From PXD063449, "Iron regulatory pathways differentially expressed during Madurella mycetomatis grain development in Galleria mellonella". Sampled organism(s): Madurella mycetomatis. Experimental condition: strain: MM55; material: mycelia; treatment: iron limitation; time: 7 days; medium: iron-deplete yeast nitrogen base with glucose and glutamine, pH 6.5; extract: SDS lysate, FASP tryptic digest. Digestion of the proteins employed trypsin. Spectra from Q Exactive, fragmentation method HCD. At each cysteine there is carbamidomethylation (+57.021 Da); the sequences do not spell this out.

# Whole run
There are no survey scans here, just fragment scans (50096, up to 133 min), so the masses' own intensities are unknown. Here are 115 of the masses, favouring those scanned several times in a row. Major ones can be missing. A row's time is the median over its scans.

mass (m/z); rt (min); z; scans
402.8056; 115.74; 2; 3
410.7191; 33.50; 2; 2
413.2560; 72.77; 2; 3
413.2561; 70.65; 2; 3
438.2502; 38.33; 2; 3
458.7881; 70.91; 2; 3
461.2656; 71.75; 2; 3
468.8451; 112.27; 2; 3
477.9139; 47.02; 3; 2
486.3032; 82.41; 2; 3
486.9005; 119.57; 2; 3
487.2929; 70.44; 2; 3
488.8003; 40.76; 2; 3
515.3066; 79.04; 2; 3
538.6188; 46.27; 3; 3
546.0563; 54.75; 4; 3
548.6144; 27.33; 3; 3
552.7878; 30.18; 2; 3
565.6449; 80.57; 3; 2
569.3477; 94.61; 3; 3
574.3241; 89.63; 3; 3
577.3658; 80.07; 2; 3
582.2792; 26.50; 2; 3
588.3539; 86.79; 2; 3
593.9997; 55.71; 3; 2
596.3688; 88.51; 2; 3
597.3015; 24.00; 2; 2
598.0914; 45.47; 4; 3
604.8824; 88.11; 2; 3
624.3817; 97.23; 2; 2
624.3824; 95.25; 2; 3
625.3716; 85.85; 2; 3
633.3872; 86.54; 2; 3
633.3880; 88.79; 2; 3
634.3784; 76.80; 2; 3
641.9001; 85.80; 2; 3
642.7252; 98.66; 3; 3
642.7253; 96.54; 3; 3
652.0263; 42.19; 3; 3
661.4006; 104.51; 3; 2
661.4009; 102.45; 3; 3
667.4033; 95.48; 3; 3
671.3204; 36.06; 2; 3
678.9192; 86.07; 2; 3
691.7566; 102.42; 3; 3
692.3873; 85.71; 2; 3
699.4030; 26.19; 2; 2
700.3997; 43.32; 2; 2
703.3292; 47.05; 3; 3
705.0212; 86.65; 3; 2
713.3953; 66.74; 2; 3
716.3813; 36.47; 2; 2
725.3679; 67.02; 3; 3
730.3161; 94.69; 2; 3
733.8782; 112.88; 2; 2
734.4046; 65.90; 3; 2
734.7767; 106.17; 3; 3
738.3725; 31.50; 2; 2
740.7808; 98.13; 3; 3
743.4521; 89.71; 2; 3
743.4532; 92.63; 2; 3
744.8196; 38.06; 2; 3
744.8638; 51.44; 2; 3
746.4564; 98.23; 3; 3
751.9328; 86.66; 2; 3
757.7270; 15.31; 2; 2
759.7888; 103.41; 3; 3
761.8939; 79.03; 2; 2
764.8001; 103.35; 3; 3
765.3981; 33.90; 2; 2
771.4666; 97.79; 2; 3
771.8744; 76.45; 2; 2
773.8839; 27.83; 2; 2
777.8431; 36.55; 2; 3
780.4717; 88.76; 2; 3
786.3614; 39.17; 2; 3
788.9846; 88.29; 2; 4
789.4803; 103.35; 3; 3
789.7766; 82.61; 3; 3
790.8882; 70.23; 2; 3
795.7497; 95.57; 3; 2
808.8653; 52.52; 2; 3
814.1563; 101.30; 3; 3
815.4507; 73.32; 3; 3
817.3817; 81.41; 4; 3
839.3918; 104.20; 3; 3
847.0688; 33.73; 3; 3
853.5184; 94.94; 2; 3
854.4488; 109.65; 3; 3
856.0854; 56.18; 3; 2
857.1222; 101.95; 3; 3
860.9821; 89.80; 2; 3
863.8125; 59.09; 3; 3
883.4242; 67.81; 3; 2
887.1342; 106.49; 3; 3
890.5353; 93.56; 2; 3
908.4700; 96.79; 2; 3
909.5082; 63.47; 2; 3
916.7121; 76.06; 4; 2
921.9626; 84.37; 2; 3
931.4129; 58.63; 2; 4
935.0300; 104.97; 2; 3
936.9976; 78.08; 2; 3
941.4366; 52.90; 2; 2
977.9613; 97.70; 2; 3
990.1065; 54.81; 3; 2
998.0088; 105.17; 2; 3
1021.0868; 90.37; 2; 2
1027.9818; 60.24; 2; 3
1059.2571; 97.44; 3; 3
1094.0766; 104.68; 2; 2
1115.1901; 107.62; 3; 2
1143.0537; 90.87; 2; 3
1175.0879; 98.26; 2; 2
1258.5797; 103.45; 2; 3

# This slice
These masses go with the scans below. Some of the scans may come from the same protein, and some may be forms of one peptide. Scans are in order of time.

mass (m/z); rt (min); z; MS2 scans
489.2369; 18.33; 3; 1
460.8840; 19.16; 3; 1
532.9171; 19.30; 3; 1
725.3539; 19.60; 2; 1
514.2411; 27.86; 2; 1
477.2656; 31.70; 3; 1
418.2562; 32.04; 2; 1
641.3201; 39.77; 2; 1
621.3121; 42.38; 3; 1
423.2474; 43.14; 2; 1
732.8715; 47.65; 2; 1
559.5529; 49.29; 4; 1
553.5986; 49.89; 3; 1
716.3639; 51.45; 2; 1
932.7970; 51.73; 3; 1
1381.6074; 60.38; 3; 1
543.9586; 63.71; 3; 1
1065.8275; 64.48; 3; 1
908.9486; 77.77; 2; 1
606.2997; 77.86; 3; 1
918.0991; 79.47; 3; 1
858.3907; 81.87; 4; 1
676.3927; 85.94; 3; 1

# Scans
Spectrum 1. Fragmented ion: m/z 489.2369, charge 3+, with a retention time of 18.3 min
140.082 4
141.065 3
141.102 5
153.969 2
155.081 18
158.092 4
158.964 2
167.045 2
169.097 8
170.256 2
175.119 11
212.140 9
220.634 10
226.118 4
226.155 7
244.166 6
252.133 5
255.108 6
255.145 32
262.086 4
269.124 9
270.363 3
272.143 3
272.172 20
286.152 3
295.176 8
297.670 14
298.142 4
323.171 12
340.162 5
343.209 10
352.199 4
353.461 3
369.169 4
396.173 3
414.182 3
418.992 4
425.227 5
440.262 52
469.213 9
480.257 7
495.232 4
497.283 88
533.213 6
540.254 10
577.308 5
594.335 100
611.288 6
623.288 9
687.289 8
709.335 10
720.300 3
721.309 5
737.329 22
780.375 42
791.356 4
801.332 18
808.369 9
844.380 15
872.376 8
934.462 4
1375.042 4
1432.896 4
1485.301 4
Assignments: {"141.10": "int(AP-28)", "155.08": "int(PG)", "158.09": "y(1)-17", "169.10": "int(AP)", "175.12": "y(1)", "220.63": "y(4)^2", "226.12": "int(APG)", "252.13": "int(PGP)", "255.15": "y(2)-17", "262.09": "b(3)", "269.12": "int(PGN)", "272.17": "y(2)", "297.67": "y(6)^2", "323.17": "int(APGP)", "340.16": "int(PGNA)", "343.21": "y(3)", "425.23": "int(RPGN)", "440.26": "y(4)", "469.21": "b(5)-64", "480.26": "y(5)-17", "497.28": "y(5)", "533.21": "b(5)", "577.31": "y(6)-17", "594.34": "y(6)", "623.29": "b(7)-64", "687.29": "b(7)", "737.33": "b(8)-64", "801.33": "b(8)", "808.37": "b(9)-64", "872.38": "b(9)"}
Candidate peptides:
1. GGM(+15.99)DRPGNAPGPAPR (prob. 0.99)
Protein: Peptidyl-tRNA hydrolase (MMYC01_202384, A0A175W8Y0)

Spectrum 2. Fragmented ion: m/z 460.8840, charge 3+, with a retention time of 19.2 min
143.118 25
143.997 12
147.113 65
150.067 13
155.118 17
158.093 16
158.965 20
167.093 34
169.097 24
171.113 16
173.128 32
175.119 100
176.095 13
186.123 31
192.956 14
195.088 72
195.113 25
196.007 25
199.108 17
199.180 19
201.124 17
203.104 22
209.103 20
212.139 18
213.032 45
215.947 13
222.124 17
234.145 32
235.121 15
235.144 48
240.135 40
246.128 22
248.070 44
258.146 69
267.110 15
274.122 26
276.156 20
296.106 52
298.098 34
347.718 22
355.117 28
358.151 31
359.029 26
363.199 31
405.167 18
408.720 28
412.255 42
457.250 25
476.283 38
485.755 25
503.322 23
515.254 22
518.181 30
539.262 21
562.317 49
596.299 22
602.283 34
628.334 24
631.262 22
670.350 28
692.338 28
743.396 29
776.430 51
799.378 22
Assignments: {"147.11": "y(1)", "248.07": "b(2)", "258.15": "y(2)-18", "276.16": "y(2)", "457.25": "y(7)^2", "485.76": "y(8)^2", "503.32": "y(4)", "776.43": "y(6)"}
Candidate peptides:
1. SCYGHCLKVEK (prob. 0.95)
Protein: Peptidyl-tRNA hydrolase (MMYC01_202384, A0A175W8Y0)

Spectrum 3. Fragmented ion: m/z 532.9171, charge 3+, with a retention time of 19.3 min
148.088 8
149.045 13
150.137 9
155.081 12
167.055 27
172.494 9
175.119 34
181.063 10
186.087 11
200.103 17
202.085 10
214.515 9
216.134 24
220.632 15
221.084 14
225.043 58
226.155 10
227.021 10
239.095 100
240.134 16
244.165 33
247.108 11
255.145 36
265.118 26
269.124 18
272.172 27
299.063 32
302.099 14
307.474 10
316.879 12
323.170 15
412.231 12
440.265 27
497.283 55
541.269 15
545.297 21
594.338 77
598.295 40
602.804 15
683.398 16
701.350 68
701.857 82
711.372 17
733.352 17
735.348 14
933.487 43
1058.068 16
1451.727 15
Compared with scan 1, this peptide measures about 131.04 Da heavier. Recurring here: scan 1's y(1), y(2), y(4), y(4)^2, y(5) and y(6).
Assignments: {"175.12": "y(1)", "220.63": "y(4)^2", "255.15": "y(2)-17", "269.12": "int(PGN)", "272.17": "y(2)", "323.17": "int(APGP)", "440.27": "y(4)", "497.28": "y(5)", "545.30": "y(11)^2", "594.34": "y(6)", "602.80": "y(12)^2", "701.35": "y(15)-64^2", "701.86": "y(15)-64^2 13C", "733.35": "y(15)^2", "933.49": "y(10)"}
Candidate peptides:
1. MGGM(+15.99)DRPGNAPGPAPR (prob. 0.95)
Protein: Peptidyl-tRNA hydrolase (MMYC01_202384, A0A175W8Y0)

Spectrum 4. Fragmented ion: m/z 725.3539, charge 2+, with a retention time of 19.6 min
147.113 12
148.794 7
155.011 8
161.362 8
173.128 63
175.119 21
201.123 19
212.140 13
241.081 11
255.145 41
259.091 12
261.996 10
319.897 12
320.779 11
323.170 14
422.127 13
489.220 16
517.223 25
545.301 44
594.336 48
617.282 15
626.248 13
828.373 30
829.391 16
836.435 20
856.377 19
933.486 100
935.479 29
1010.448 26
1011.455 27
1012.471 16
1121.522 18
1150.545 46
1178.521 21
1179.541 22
Against scan 1, the neutral mass is about 16.00 Da lighter. Recurring here: scan 1's y(1) and y(6). Shifted by that mass: scan 1's b(5) to 517.22, b(9) to 856.38.
Assignments: {"175.12": "y(1)", "255.15": "y(2)-17", "323.17": "int(APGP)", "517.22": "b(5)", "545.30": "y(11)^2", "594.34": "y(6)", "836.44": "y(9)", "856.38": "b(9)", "933.49": "y(10)", "1010.45": "b(11)", "1011.46": "b(11) 13C", "1150.55": "a(13)", "1178.52": "b(13)"}
Candidate peptides:
1. GGMDRPGNAPGPAPR (prob. 0.99)
Protein: Peptidyl-tRNA hydrolase (MMYC01_202384, A0A175W8Y0)

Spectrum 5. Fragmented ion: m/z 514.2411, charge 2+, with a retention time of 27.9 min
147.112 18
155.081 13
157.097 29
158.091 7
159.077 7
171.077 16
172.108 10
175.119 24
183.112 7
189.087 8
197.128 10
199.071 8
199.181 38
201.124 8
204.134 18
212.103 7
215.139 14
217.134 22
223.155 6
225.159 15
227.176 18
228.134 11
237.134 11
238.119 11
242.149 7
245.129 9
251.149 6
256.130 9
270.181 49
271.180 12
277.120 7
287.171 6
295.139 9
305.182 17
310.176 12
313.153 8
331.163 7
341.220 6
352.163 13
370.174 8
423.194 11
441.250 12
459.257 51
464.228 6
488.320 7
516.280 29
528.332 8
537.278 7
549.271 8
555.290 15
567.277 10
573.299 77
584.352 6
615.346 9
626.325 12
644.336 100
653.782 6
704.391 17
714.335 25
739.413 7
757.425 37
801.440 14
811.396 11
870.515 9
Assignments: {"147.11": "y(1)", "189.09": "a(2)", "199.07": "b(2)-18", "310.18": "y(2)", "549.27": "y(4)-18", "567.28": "y(4)", "714.34": "y(5)", "811.40": "y(6)"}
Candidate peptides:
1. ESPFEQYK (prob. 0.85)
2. anything else (prob. 0.15)
Protein: Peptidyl-tRNA hydrolase (MMYC01_202384, A0A175W8Y0)

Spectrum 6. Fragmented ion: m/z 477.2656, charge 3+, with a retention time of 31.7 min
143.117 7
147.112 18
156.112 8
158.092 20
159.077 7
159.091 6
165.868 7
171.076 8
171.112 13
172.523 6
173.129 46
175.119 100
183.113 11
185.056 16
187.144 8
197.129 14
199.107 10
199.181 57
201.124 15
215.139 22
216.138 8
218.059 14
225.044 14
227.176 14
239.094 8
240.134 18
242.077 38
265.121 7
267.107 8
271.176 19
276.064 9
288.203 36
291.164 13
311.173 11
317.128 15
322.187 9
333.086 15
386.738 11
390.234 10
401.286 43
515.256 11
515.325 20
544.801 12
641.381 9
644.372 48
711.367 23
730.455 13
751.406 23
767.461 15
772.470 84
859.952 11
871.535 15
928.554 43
Assignments: {"158.09": "y(1)-17", "175.12": "y(1)", "199.18": "a(2)", "218.06": "int(CG)", "227.18": "b(2)", "271.18": "y(2)-17", "276.06": "int(DC)", "288.20": "y(2)", "317.13": "int(CGV)", "333.09": "int(DCG)", "386.74": "y(6)^2", "401.29": "y(3)", "515.26": "b(9)^2", "515.33": "y(4)", "544.80": "y(9)^2", "644.37": "y(5)", "772.47": "y(6)", "871.54": "y(7)", "928.55": "y(8)"}
Candidate peptides:
1. LIDCGVKENILR (prob. 0.99)
Protein: Carbamoyl phosphate synthase arginine-specific small chain (MMYC01_200138, A0A150ATG7)

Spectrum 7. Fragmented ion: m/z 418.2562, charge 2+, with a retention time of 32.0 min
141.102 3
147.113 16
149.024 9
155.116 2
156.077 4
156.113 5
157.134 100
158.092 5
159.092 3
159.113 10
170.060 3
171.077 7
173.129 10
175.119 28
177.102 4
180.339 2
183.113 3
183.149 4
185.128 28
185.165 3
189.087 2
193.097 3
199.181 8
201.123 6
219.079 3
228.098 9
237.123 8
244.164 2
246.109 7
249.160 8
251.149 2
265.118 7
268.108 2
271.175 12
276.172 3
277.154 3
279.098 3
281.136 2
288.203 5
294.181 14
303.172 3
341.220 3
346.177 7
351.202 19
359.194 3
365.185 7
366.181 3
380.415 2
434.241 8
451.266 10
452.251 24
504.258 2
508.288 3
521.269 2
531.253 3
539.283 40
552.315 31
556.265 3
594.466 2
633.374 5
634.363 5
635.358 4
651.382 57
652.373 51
Assignments: {"157.13": "a(2)", "158.09": "y(1)-17", "173.13": "int(VT-28)", "175.12": "y(1)", "183.11": "int(VT-18)", "185.13": "b(2)", "201.12": "int(VT)", "237.12": "int(TY-28)", "249.16": "int(YL-28)", "265.12": "int(TY)", "271.18": "y(2)-17", "277.15": "int(YL)", "288.20": "y(2)", "434.24": "y(3)-17", "451.27": "y(3)", "552.32": "y(4)", "633.37": "y(5)-18", "651.38": "y(5)"}
Candidate peptides:
1. AIVTYLR (prob. 0.99)
Protein: Carbamoyl phosphate synthase arginine-specific small chain (MMYC01_200138, A0A150ATG7)

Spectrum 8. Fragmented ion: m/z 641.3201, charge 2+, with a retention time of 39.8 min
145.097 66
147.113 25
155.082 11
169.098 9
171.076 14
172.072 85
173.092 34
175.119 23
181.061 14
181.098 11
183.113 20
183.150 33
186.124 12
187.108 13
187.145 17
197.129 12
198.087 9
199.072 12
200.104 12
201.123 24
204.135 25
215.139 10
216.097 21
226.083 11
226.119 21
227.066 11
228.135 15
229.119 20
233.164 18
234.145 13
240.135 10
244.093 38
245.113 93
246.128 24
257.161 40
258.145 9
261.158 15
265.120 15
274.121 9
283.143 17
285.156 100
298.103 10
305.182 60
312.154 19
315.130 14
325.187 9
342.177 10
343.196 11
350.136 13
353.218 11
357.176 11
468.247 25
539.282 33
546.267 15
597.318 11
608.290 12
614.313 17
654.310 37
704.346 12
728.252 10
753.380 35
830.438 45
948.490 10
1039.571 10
Assignments: {"145.10": "a(2)", "147.11": "y(1)", "155.08": "b(2)-18", "173.09": "b(2)", "186.12": "y(2)-18", "187.11": "y(2)-17", "204.14": "y(2)", "283.14": "b(3)-18", "305.18": "y(3)", "315.13": "int(AQD)", "350.14": "int(DAY)", "357.18": "int(QDI)", "468.25": "y(4)", "539.28": "y(5)", "546.27": "y(10)-18^2", "654.31": "y(6)", "753.38": "y(7)"}
Candidate peptides:
1. TAQDIVDAYTGK (prob. 0.99)
Protein: Peptidyl-tRNA hydrolase (MMYC01_202384, A0A175W8Y0)

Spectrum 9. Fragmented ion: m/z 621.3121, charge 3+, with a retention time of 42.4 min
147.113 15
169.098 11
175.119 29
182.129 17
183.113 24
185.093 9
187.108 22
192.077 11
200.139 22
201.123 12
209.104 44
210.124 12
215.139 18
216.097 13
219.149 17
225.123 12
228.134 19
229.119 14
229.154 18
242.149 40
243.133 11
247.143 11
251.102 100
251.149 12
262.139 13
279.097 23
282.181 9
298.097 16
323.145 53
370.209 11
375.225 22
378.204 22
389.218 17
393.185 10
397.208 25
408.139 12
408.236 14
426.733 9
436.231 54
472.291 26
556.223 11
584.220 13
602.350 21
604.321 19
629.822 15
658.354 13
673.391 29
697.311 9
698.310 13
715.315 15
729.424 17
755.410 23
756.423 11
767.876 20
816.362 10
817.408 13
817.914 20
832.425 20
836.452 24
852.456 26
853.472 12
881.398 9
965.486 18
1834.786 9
Assignments: {"209.10": "b(2)", "215.14": "y(2)-18", "282.18": "int(IPA)", "323.15": "b(3)", "370.21": "y(3)", "397.21": "int(PALD)", "408.24": "a(4)", "436.23": "b(4)", "604.32": "b(6)", "697.31": "y(6)-18", "715.32": "y(6)", "816.36": "y(7)", "832.43": "b(8)"}
Candidate peptides:
1. AHNIPALDLTTGQCHIT (prob. 0.99)
Protein: Carbamoyl phosphate synthase arginine-specific small chain (MMYC01_200138, A0A150ATG7)

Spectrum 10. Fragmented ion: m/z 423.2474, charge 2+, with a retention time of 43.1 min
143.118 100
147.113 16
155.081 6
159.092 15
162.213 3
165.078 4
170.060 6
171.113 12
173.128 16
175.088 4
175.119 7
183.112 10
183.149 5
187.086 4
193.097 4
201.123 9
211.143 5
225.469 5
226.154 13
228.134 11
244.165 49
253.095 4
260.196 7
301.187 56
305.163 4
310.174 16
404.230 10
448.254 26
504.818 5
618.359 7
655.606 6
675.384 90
Assignments: {"143.12": "a(2)", "147.11": "y(1)", "155.08": "int(GP)", "171.11": "b(2)", "226.15": "y(2)-18", "228.13": "b(3)", "244.17": "y(2)", "301.19": "y(3)", "448.25": "y(4)", "618.36": "y(6)", "675.38": "y(7)"}
Candidate peptides:
1. GLGGLFGPK (prob. 0.99)
Protein: Uncharacterized protein (MMYC01_200846, A0A175WFU1)

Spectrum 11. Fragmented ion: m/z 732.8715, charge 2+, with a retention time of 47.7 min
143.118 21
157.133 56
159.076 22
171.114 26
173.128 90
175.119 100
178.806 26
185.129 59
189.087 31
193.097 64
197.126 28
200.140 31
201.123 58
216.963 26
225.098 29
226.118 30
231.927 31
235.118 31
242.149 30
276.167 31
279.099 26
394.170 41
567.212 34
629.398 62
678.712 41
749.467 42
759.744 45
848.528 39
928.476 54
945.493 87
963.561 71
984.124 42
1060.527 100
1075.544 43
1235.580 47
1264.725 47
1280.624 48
Assignments: {"157.13": "a(2)", "175.12": "y(1)", "185.13": "b(2)", "242.15": "b(3)", "629.40": "y(5)", "928.48": "y(8)-17", "945.49": "y(8)", "1060.53": "y(9)", "1280.62": "y(11)"}
Candidate peptides:
1. LAGYDNSDELVLR (prob. 0.95)
Protein: RNA helicase (MMYC01_202592, A0A175WAL5)

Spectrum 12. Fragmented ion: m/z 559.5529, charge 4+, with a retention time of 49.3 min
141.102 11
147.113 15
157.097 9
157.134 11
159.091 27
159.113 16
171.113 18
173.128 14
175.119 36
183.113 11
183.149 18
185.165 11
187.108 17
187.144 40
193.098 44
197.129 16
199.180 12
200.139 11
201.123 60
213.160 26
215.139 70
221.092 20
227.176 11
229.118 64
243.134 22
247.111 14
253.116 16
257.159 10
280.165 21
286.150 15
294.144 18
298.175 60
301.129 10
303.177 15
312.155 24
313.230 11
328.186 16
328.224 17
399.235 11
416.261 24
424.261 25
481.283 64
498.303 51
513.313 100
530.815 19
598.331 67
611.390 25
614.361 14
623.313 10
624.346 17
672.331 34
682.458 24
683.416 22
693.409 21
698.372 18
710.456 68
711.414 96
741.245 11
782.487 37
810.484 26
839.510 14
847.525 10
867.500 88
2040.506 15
Assignments: {"175.12": "y(1)", "257.16": "y(4)^2", "286.15": "y(2)-17", "303.18": "y(2)", "328.19": "int(DIV)", "399.24": "y(3)-17", "416.26": "y(3)", "424.26": "b(7)^2", "481.28": "b(8)^2", "498.30": "b(4)", "513.31": "y(4)", "530.82": "b(9)^2", "611.39": "b(5)", "614.36": "y(5)", "682.46": "a(6)", "693.41": "y(6)-18", "698.37": "b(12)^2", "710.46": "b(6)", "711.41": "y(6)"}
Candidate peptides:
1. RLLDIVHNVGYDEPTPIQR (prob. 0.99)
Protein: RNA helicase (MMYC01_202592, A0A175WAL5)

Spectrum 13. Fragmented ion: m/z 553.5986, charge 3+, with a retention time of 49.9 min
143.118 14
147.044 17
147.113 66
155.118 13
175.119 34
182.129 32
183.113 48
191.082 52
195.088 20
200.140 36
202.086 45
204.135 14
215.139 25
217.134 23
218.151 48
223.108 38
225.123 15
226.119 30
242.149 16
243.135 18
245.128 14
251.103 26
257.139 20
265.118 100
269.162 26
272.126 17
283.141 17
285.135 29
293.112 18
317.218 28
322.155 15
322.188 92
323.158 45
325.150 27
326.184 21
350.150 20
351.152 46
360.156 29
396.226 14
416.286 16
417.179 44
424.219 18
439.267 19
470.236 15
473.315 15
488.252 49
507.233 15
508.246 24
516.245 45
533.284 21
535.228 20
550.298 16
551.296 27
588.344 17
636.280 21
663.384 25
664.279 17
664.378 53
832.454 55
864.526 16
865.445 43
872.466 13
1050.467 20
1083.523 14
Assignments: {"147.11": "y(1)", "200.14": "y(2)-18", "218.15": "y(2)", "265.12": "a(2)", "293.11": "b(2)", "317.22": "y(3)", "416.29": "y(4)", "473.32": "y(5)", "588.34": "y(6)", "832.45": "y(8)"}
Candidate peptides:
1. YESYFHPFDGVVAK (prob. 0.98)
Protein: Peptidyl-tRNA hydrolase (MMYC01_202384, A0A175W8Y0)

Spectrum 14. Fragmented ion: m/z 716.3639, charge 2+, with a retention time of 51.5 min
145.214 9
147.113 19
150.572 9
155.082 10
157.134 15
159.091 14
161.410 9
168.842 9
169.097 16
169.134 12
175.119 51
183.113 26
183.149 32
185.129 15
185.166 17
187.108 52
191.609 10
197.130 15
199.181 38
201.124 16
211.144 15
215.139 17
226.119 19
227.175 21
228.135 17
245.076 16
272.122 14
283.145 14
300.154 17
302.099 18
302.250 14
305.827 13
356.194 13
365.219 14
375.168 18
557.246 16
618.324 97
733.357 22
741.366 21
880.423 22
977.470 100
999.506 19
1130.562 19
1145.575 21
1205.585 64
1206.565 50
Assignments: {"175.12": "y(1)", "199.18": "a(2)", "227.18": "b(2)", "228.14": "int(LGG)", "618.32": "y(5)", "733.36": "y(6)", "880.42": "y(7)", "977.47": "y(8)"}
Candidate peptides:
1. ILGGNPFDSQLDR (prob. 0.95)
Protein: Uncharacterized protein (MMYC01_200846, A0A175WFU1)

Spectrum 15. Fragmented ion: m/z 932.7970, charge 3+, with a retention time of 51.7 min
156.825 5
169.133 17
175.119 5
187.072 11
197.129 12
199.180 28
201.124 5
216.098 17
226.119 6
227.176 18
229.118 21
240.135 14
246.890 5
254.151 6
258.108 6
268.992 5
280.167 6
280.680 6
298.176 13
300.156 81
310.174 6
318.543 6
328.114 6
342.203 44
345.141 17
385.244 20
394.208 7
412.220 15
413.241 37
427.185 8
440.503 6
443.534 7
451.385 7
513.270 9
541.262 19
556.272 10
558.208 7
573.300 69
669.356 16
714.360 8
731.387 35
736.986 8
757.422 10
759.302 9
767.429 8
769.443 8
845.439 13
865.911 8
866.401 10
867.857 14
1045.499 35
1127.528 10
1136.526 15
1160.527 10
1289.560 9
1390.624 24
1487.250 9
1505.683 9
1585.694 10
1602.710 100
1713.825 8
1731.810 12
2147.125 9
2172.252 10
Assignments: {"169.13": "int(PV-28)", "175.12": "y(1)", "187.07": "int(DA)", "197.13": "int(PV)", "199.18": "a(2)", "201.12": "int(VT)", "216.10": "int(TN)", "226.12": "int(PQ)", "227.18": "b(2)", "229.12": "int(LD)", "280.17": "int(PVT-18)", "298.18": "int(PVT)", "300.16": "int(LDA)", "342.20": "b(3)", "345.14": "int(TNE)", "385.24": "a(4)", "412.22": "int(PVTN)", "413.24": "b(4)", "541.26": "int(PVTNE)", "558.21": "int(PDTED)", "669.36": "int(PVTNEK)", "714.36": "y(6)-17", "731.39": "y(6)", "845.44": "y(7)", "865.91": "y(15)^2", "1045.50": "y(9)", "1127.53": "y(20)-17^2", "1160.53": "y(10)", "1289.56": "y(11)", "1390.62": "y(12)", "1505.68": "y(13)", "1585.69": "y(14)-17", "1602.71": "y(14)"}
Candidate peptides:
1. ILDALPVTNEKPDTEDAENPQLMSR (prob. 0.99)
Protein: RNA helicase (MMYC01_202592, A0A175WAL5)

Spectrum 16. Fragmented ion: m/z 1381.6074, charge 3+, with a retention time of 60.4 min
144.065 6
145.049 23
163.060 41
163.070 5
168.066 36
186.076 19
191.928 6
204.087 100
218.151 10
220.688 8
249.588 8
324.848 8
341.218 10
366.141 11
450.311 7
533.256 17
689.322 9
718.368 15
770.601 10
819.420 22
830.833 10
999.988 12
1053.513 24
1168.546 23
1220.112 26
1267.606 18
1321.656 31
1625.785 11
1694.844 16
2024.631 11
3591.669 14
Assignments: {"144.07": "ox HexNAc fragment", "168.07": "ox HexNAc-2H2O", "186.08": "ox HexNAc-H2O", "204.09": "ox HexNAc", "218.15": "y(2)", "341.22": "b(3)", "366.14": "ox HexHexNAc", "533.26": "y(5)", "718.37": "y(7)", "819.42": "y(8)", "1053.51": "y(10)", "1168.55": "y(11)", "1220.11": "Y0^2", "1267.61": "y(12)", "1321.66": "Y1^2", "1694.84": "y(16)"}
Candidate peptides:
1. LN(+1702.58)LTTTTAQDIVDAYTGKAEDAK picked at isotope +1 (prob. 0.90)
Protein: Peptidyl-tRNA hydrolase (MMYC01_202384, A0A175W8Y0)

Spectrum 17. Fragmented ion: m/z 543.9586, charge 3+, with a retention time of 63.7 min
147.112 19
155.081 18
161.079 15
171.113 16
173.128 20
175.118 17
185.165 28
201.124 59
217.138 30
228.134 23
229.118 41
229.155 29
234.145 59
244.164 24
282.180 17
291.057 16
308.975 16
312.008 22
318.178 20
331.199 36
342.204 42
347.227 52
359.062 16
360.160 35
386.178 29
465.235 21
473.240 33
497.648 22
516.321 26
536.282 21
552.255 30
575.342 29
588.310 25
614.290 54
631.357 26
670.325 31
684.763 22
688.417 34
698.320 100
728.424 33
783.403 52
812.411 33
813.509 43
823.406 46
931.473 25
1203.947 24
Assignments: {"147.11": "y(1)", "234.15": "y(2)", "342.20": "int(IDI)", "347.23": "y(3)", "360.16": "int(MID)", "386.18": "b(3)", "473.24": "int(LMID)", "552.26": "b(5)-18", "575.34": "y(5)", "670.33": "a(6)", "688.42": "y(6)", "698.32": "b(6)"}
Candidate peptides:
1. DNRPSQLMIDILSK (prob. 0.99)
Protein: Carbamoyl phosphate synthase arginine-specific small chain (MMYC01_200138, A0A150ATG7)

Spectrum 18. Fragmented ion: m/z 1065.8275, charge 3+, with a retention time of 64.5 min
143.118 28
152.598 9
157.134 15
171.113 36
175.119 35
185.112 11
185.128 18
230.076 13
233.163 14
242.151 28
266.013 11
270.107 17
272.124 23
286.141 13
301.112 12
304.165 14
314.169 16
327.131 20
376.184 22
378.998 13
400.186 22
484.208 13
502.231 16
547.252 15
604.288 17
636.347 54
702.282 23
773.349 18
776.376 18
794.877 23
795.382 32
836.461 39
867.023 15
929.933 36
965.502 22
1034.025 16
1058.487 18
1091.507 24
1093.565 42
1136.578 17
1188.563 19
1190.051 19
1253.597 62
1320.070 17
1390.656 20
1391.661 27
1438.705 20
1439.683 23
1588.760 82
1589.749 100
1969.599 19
Assignments: {"143.12": "a(2)", "157.13": "int(LA-28)", "171.11": "b(2)", "175.12": "y(1)", "185.13": "int(LA)", "230.08": "int(DN)", "270.11": "int(PGD)", "272.12": "int(DGV)", "286.14": "b(3)", "301.11": "int(ADN)", "304.17": "int(GVF)", "327.13": "int(GPGD)", "400.19": "b(4)", "547.25": "b(5)", "636.35": "y(5)", "702.28": "b(7)-17", "794.88": "y(13)^2", "795.38": "y(13)^2 13C", "836.46": "y(7)", "965.50": "y(8)", "1058.49": "y(19)^2", "1093.57": "y(9)", "1188.56": "y(21)^2", "1253.60": "y(10)", "1390.66": "y(11)", "1391.66": "y(11) 13C", "1588.76": "y(13)"}
Candidate peptides:
1. VADNFDGVFISNGPGDPTHCQETVYNLAR picked at isotope +2 (prob. 0.99)
Protein: Carbamoyl phosphate synthase arginine-specific small chain (MMYC01_200138, A0A150ATG7)

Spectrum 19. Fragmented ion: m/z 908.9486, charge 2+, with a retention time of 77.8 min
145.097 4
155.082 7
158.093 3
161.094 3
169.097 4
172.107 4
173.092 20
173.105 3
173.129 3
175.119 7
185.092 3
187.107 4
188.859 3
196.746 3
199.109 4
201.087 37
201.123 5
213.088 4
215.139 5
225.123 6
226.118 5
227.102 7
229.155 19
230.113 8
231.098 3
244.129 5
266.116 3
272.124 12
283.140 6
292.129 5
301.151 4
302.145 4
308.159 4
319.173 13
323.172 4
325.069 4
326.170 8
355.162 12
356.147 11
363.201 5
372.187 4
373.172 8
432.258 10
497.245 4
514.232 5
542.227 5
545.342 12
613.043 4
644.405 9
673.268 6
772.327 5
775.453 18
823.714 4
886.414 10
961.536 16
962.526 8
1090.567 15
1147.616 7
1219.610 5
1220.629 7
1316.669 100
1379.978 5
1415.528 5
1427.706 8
Assignments: {"158.09": "y(1)-17", "173.09": "a(2)", "173.13": "int(IS-28)", "175.12": "y(1)", "199.11": "int(PE-28)", "201.09": "b(2)", "201.12": "int(IS)", "226.12": "int(QP)", "227.10": "int(PE)", "230.11": "int(TQ)", "244.13": "a(3)", "272.12": "b(3)", "283.14": "int(ATQ-18)", "301.15": "int(ATQ)", "302.15": "y(3)-17", "319.17": "y(3)", "355.16": "b(4)-18", "356.15": "int(PEE)", "373.17": "b(4)", "432.26": "y(4)", "542.23": "int(PEEW)", "545.34": "y(5)", "644.41": "y(6)", "673.27": "int(PEEWM)", "775.45": "y(7)", "961.54": "y(8)", "1090.57": "y(9)", "1219.61": "y(10)", "1316.67": "y(11)", "1427.71": "y(12)-17"}
Candidate peptides:
1. AEATQPEEWMVLISGR (prob. 0.99)
Protein: Peptidyl-tRNA hydrolase (MMYC01_202384, A0A175W8Y0)

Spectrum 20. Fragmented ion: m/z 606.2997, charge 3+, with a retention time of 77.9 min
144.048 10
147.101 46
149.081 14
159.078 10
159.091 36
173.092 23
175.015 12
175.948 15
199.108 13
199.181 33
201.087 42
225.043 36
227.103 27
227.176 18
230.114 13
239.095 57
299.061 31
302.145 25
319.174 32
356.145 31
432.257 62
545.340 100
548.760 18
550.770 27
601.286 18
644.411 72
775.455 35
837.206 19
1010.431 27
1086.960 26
The same neutral mass as scan 19, in a different charge state and at about the same time. The peaks in common include scan 19's b(2), y(3), y(4), y(5), y(6) and y(7).
Assignments: {"159.09": "immonium W", "173.09": "a(2)", "199.11": "int(PE-28)", "199.18": "int(LI-28)", "201.09": "b(2)", "227.10": "int(PE)", "227.18": "int(LI)", "230.11": "int(TQ)", "302.15": "y(3)-17", "319.17": "y(3)", "356.15": "int(PEE)", "432.26": "y(4)", "545.34": "y(5)", "644.41": "y(6)", "775.46": "y(7)"}
Candidate peptides:
1. AEATQPEEWMVLISGR (prob. 0.90)
Protein: Peptidyl-tRNA hydrolase (MMYC01_202384, A0A175W8Y0)

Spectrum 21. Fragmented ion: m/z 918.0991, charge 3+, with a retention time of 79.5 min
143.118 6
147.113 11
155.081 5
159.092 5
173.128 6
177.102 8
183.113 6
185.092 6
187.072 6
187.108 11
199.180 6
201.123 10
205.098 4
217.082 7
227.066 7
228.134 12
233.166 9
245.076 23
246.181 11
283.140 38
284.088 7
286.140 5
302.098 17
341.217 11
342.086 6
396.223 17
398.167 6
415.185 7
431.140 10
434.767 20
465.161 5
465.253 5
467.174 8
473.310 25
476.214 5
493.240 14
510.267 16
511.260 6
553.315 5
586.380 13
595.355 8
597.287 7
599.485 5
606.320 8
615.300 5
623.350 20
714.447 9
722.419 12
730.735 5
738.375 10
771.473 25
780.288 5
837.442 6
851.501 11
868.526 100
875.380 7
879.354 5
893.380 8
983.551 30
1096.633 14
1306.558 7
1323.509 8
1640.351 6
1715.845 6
Assignments: {"147.11": "y(1)", "155.08": "int(PG)", "173.13": "a(2)", "177.10": "int(GF-28)", "183.11": "b(2)-18", "187.07": "int(DA)", "201.12": "b(2)", "205.10": "int(GF)", "217.08": "int(DE-28)", "227.07": "int(DE-18)", "228.13": "int(IN)", "245.08": "int(DE)", "246.18": "y(2)", "283.14": "int(PGQ)", "284.09": "int(GDE-18)", "286.14": "int(IGD)", "302.10": "int(GDE)", "341.22": "int(INL)", "396.22": "int(PGQI)", "398.17": "int(DPGQ)", "415.19": "int(IGDE)", "431.14": "int(DADE)", "434.77": "y(8)^2", "465.16": "int(GDEY)", "473.31": "y(4)", "510.27": "int(PGQIN)", "597.29": "b(6)-18", "615.30": "b(6)", "623.35": "int(PGQINL)", "714.45": "y(6)", "771.47": "y(7)", "851.50": "y(8)-17", "868.53": "y(8)", "875.38": "b(8)-18", "893.38": "b(8)", "983.55": "y(9)", "1096.63": "y(10)", "1323.51": "b(12)"}
Candidate peptides:
1. ISIGDEYDADEDEGFIDPGQINLVK (prob. 0.99)
Protein: Carbamoyl phosphate synthase arginine-specific small chain (MMYC01_200138, A0A150ATG7)

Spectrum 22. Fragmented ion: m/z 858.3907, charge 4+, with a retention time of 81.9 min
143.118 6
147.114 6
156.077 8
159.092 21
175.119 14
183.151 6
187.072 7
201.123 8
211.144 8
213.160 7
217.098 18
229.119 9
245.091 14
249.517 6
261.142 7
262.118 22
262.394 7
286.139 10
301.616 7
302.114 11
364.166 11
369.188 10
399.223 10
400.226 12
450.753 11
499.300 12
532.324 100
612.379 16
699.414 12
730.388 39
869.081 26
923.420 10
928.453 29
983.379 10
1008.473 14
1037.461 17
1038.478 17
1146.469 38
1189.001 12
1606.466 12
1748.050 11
Assignments: {"159.09": "immonium W", "175.12": "y(1)", "245.09": "b(2)-17", "262.12": "b(2)", "369.19": "int(DRP)", "450.75": "y(7)^2", "532.32": "y(4)", "730.39": "y(12)^2", "869.08": "y(22)^3"}
Candidate peptides:
1. FNFDWDPDDDTSRPFDPIYADRPDPLFR picked at isotope +1 (prob. 0.60)
2. anything else (prob. 0.40)
Protein: RNA helicase (MMYC01_202592, A0A175WAL5), if the peptide is right

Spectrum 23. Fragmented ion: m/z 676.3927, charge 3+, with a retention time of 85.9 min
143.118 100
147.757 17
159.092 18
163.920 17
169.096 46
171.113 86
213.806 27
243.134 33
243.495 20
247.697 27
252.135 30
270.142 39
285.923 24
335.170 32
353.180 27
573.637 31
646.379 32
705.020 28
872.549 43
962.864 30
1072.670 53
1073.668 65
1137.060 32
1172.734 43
Assignments: {"143.12": "a(2)", "171.11": "b(2)", "646.38": "y(5)", "872.55": "y(7)", "1072.67": "y(9)", "1073.67": "y(9) 13C"}
Candidate peptides:
1. AVVSEPATTVISLLEELKK (prob. 0.60)
2. anything else (prob. 0.40)
Protein: Transcription elongation factor (MMYC01_204269, A0A175W397), if the peptide is right

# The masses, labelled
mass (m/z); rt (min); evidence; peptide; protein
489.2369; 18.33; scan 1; GGM(+15.99)DRPGNAPGPAPR; Peptidyl-tRNA hydrolase (A0A175W8Y0)
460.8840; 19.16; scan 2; SCYGHCLKVEK; Peptidyl-tRNA hydrolase (A0A175W8Y0)
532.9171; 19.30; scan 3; MGGM(+15.99)DRPGNAPGPAPR; Peptidyl-tRNA hydrolase (A0A175W8Y0)
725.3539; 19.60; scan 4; GGMDRPGNAPGPAPR; Peptidyl-tRNA hydrolase (A0A175W8Y0)
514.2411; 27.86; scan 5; ESPFEQYK; Peptidyl-tRNA hydrolase (A0A175W8Y0)
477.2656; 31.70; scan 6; LIDCGVKENILR; Carbamoyl phosphate synthase arginine-specific small chain (A0A150ATG7)
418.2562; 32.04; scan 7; AIVTYLR; Carbamoyl phosphate synthase arginine-specific small chain (A0A150ATG7)
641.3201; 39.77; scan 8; TAQDIVDAYTGK; Peptidyl-tRNA hydrolase (A0A175W8Y0)
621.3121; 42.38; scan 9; AHNIPALDLTTGQCHIT; Carbamoyl phosphate synthase arginine-specific small chain (A0A150ATG7)
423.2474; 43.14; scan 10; GLGGLFGPK; Uncharacterized protein (A0A175WFU1)
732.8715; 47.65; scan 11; LAGYDNSDELVLR; RNA helicase (A0A175WAL5)
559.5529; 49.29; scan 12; RLLDIVHNVGYDEPTPIQR; RNA helicase (A0A175WAL5)
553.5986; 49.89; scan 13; YESYFHPFDGVVAK; Peptidyl-tRNA hydrolase (A0A175W8Y0)
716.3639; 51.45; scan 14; ILGGNPFDSQLDR; Uncharacterized protein (A0A175WFU1)
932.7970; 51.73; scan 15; ILDALPVTNEKPDTEDAENPQLMSR; RNA helicase (A0A175WAL5)
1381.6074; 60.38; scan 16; LN(+1702.58)LTTTTAQDIVDAYTGKAEDAK picked at isotope +1; Peptidyl-tRNA hydrolase (A0A175W8Y0)
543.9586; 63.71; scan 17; DNRPSQLMIDILSK; Carbamoyl phosphate synthase arginine-specific small chain (A0A150ATG7)
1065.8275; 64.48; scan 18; VADNFDGVFISNGPGDPTHCQETVYNLAR picked at isotope +2; Carbamoyl phosphate synthase arginine-specific small chain (A0A150ATG7)
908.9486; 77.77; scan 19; AEATQPEEWMVLISGR; Peptidyl-tRNA hydrolase (A0A175W8Y0)
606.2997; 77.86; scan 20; AEATQPEEWMVLISGR; Peptidyl-tRNA hydrolase (A0A175W8Y0)
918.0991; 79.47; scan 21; ISIGDEYDADEDEGFIDPGQINLVK; Carbamoyl phosphate synthase arginine-specific small chain (A0A150ATG7)
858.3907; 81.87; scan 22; FNFDWDPDDDTSRPFDPIYADRPDPLFR picked at isotope +1 (uncertain); RNA helicase (A0A175WAL5), if the peptide is right
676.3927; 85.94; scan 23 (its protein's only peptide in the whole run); AVVSEPATTVISLLEELKK (uncertain); Transcription elongation factor (A0A175W397), if the peptide is right (rests on one peptide)

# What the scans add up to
- Scans 1, 2, 3, 4, 5, 8, 13, 16, 19 and 20: 8 peptides of Peptidyl-tRNA hydrolase (MMYC01_202384, A0A175W8Y0). These scans cover residues 12-19, 79-94, 97-107, 166-188, 192-205 and 243-258 of its 267 residues.
- Scans 6, 7, 9, 17, 18 and 21: 6 peptides of Carbamoyl phosphate synthase arginine-specific small chain (MMYC01_200138, A0A150ATG7). These scans cover residues 181-187, 196-220, 241-252, 273-301, 337-353 and 431-444 of its 458 residues.
- Scans 10 and 14: 2 peptides of Uncharacterized protein (MMYC01_200846, A0A175WFU1). These scans cover residues 249-257 and 333-345 of its 533 residues.
- Scans 11, 12 and 15: 3 peptides of RNA helicase (MMYC01_202592, A0A175WAL5). These scans cover residues 194-206, 290-308 and 454-478 of its 715 residues. Scan 22 may belong here too.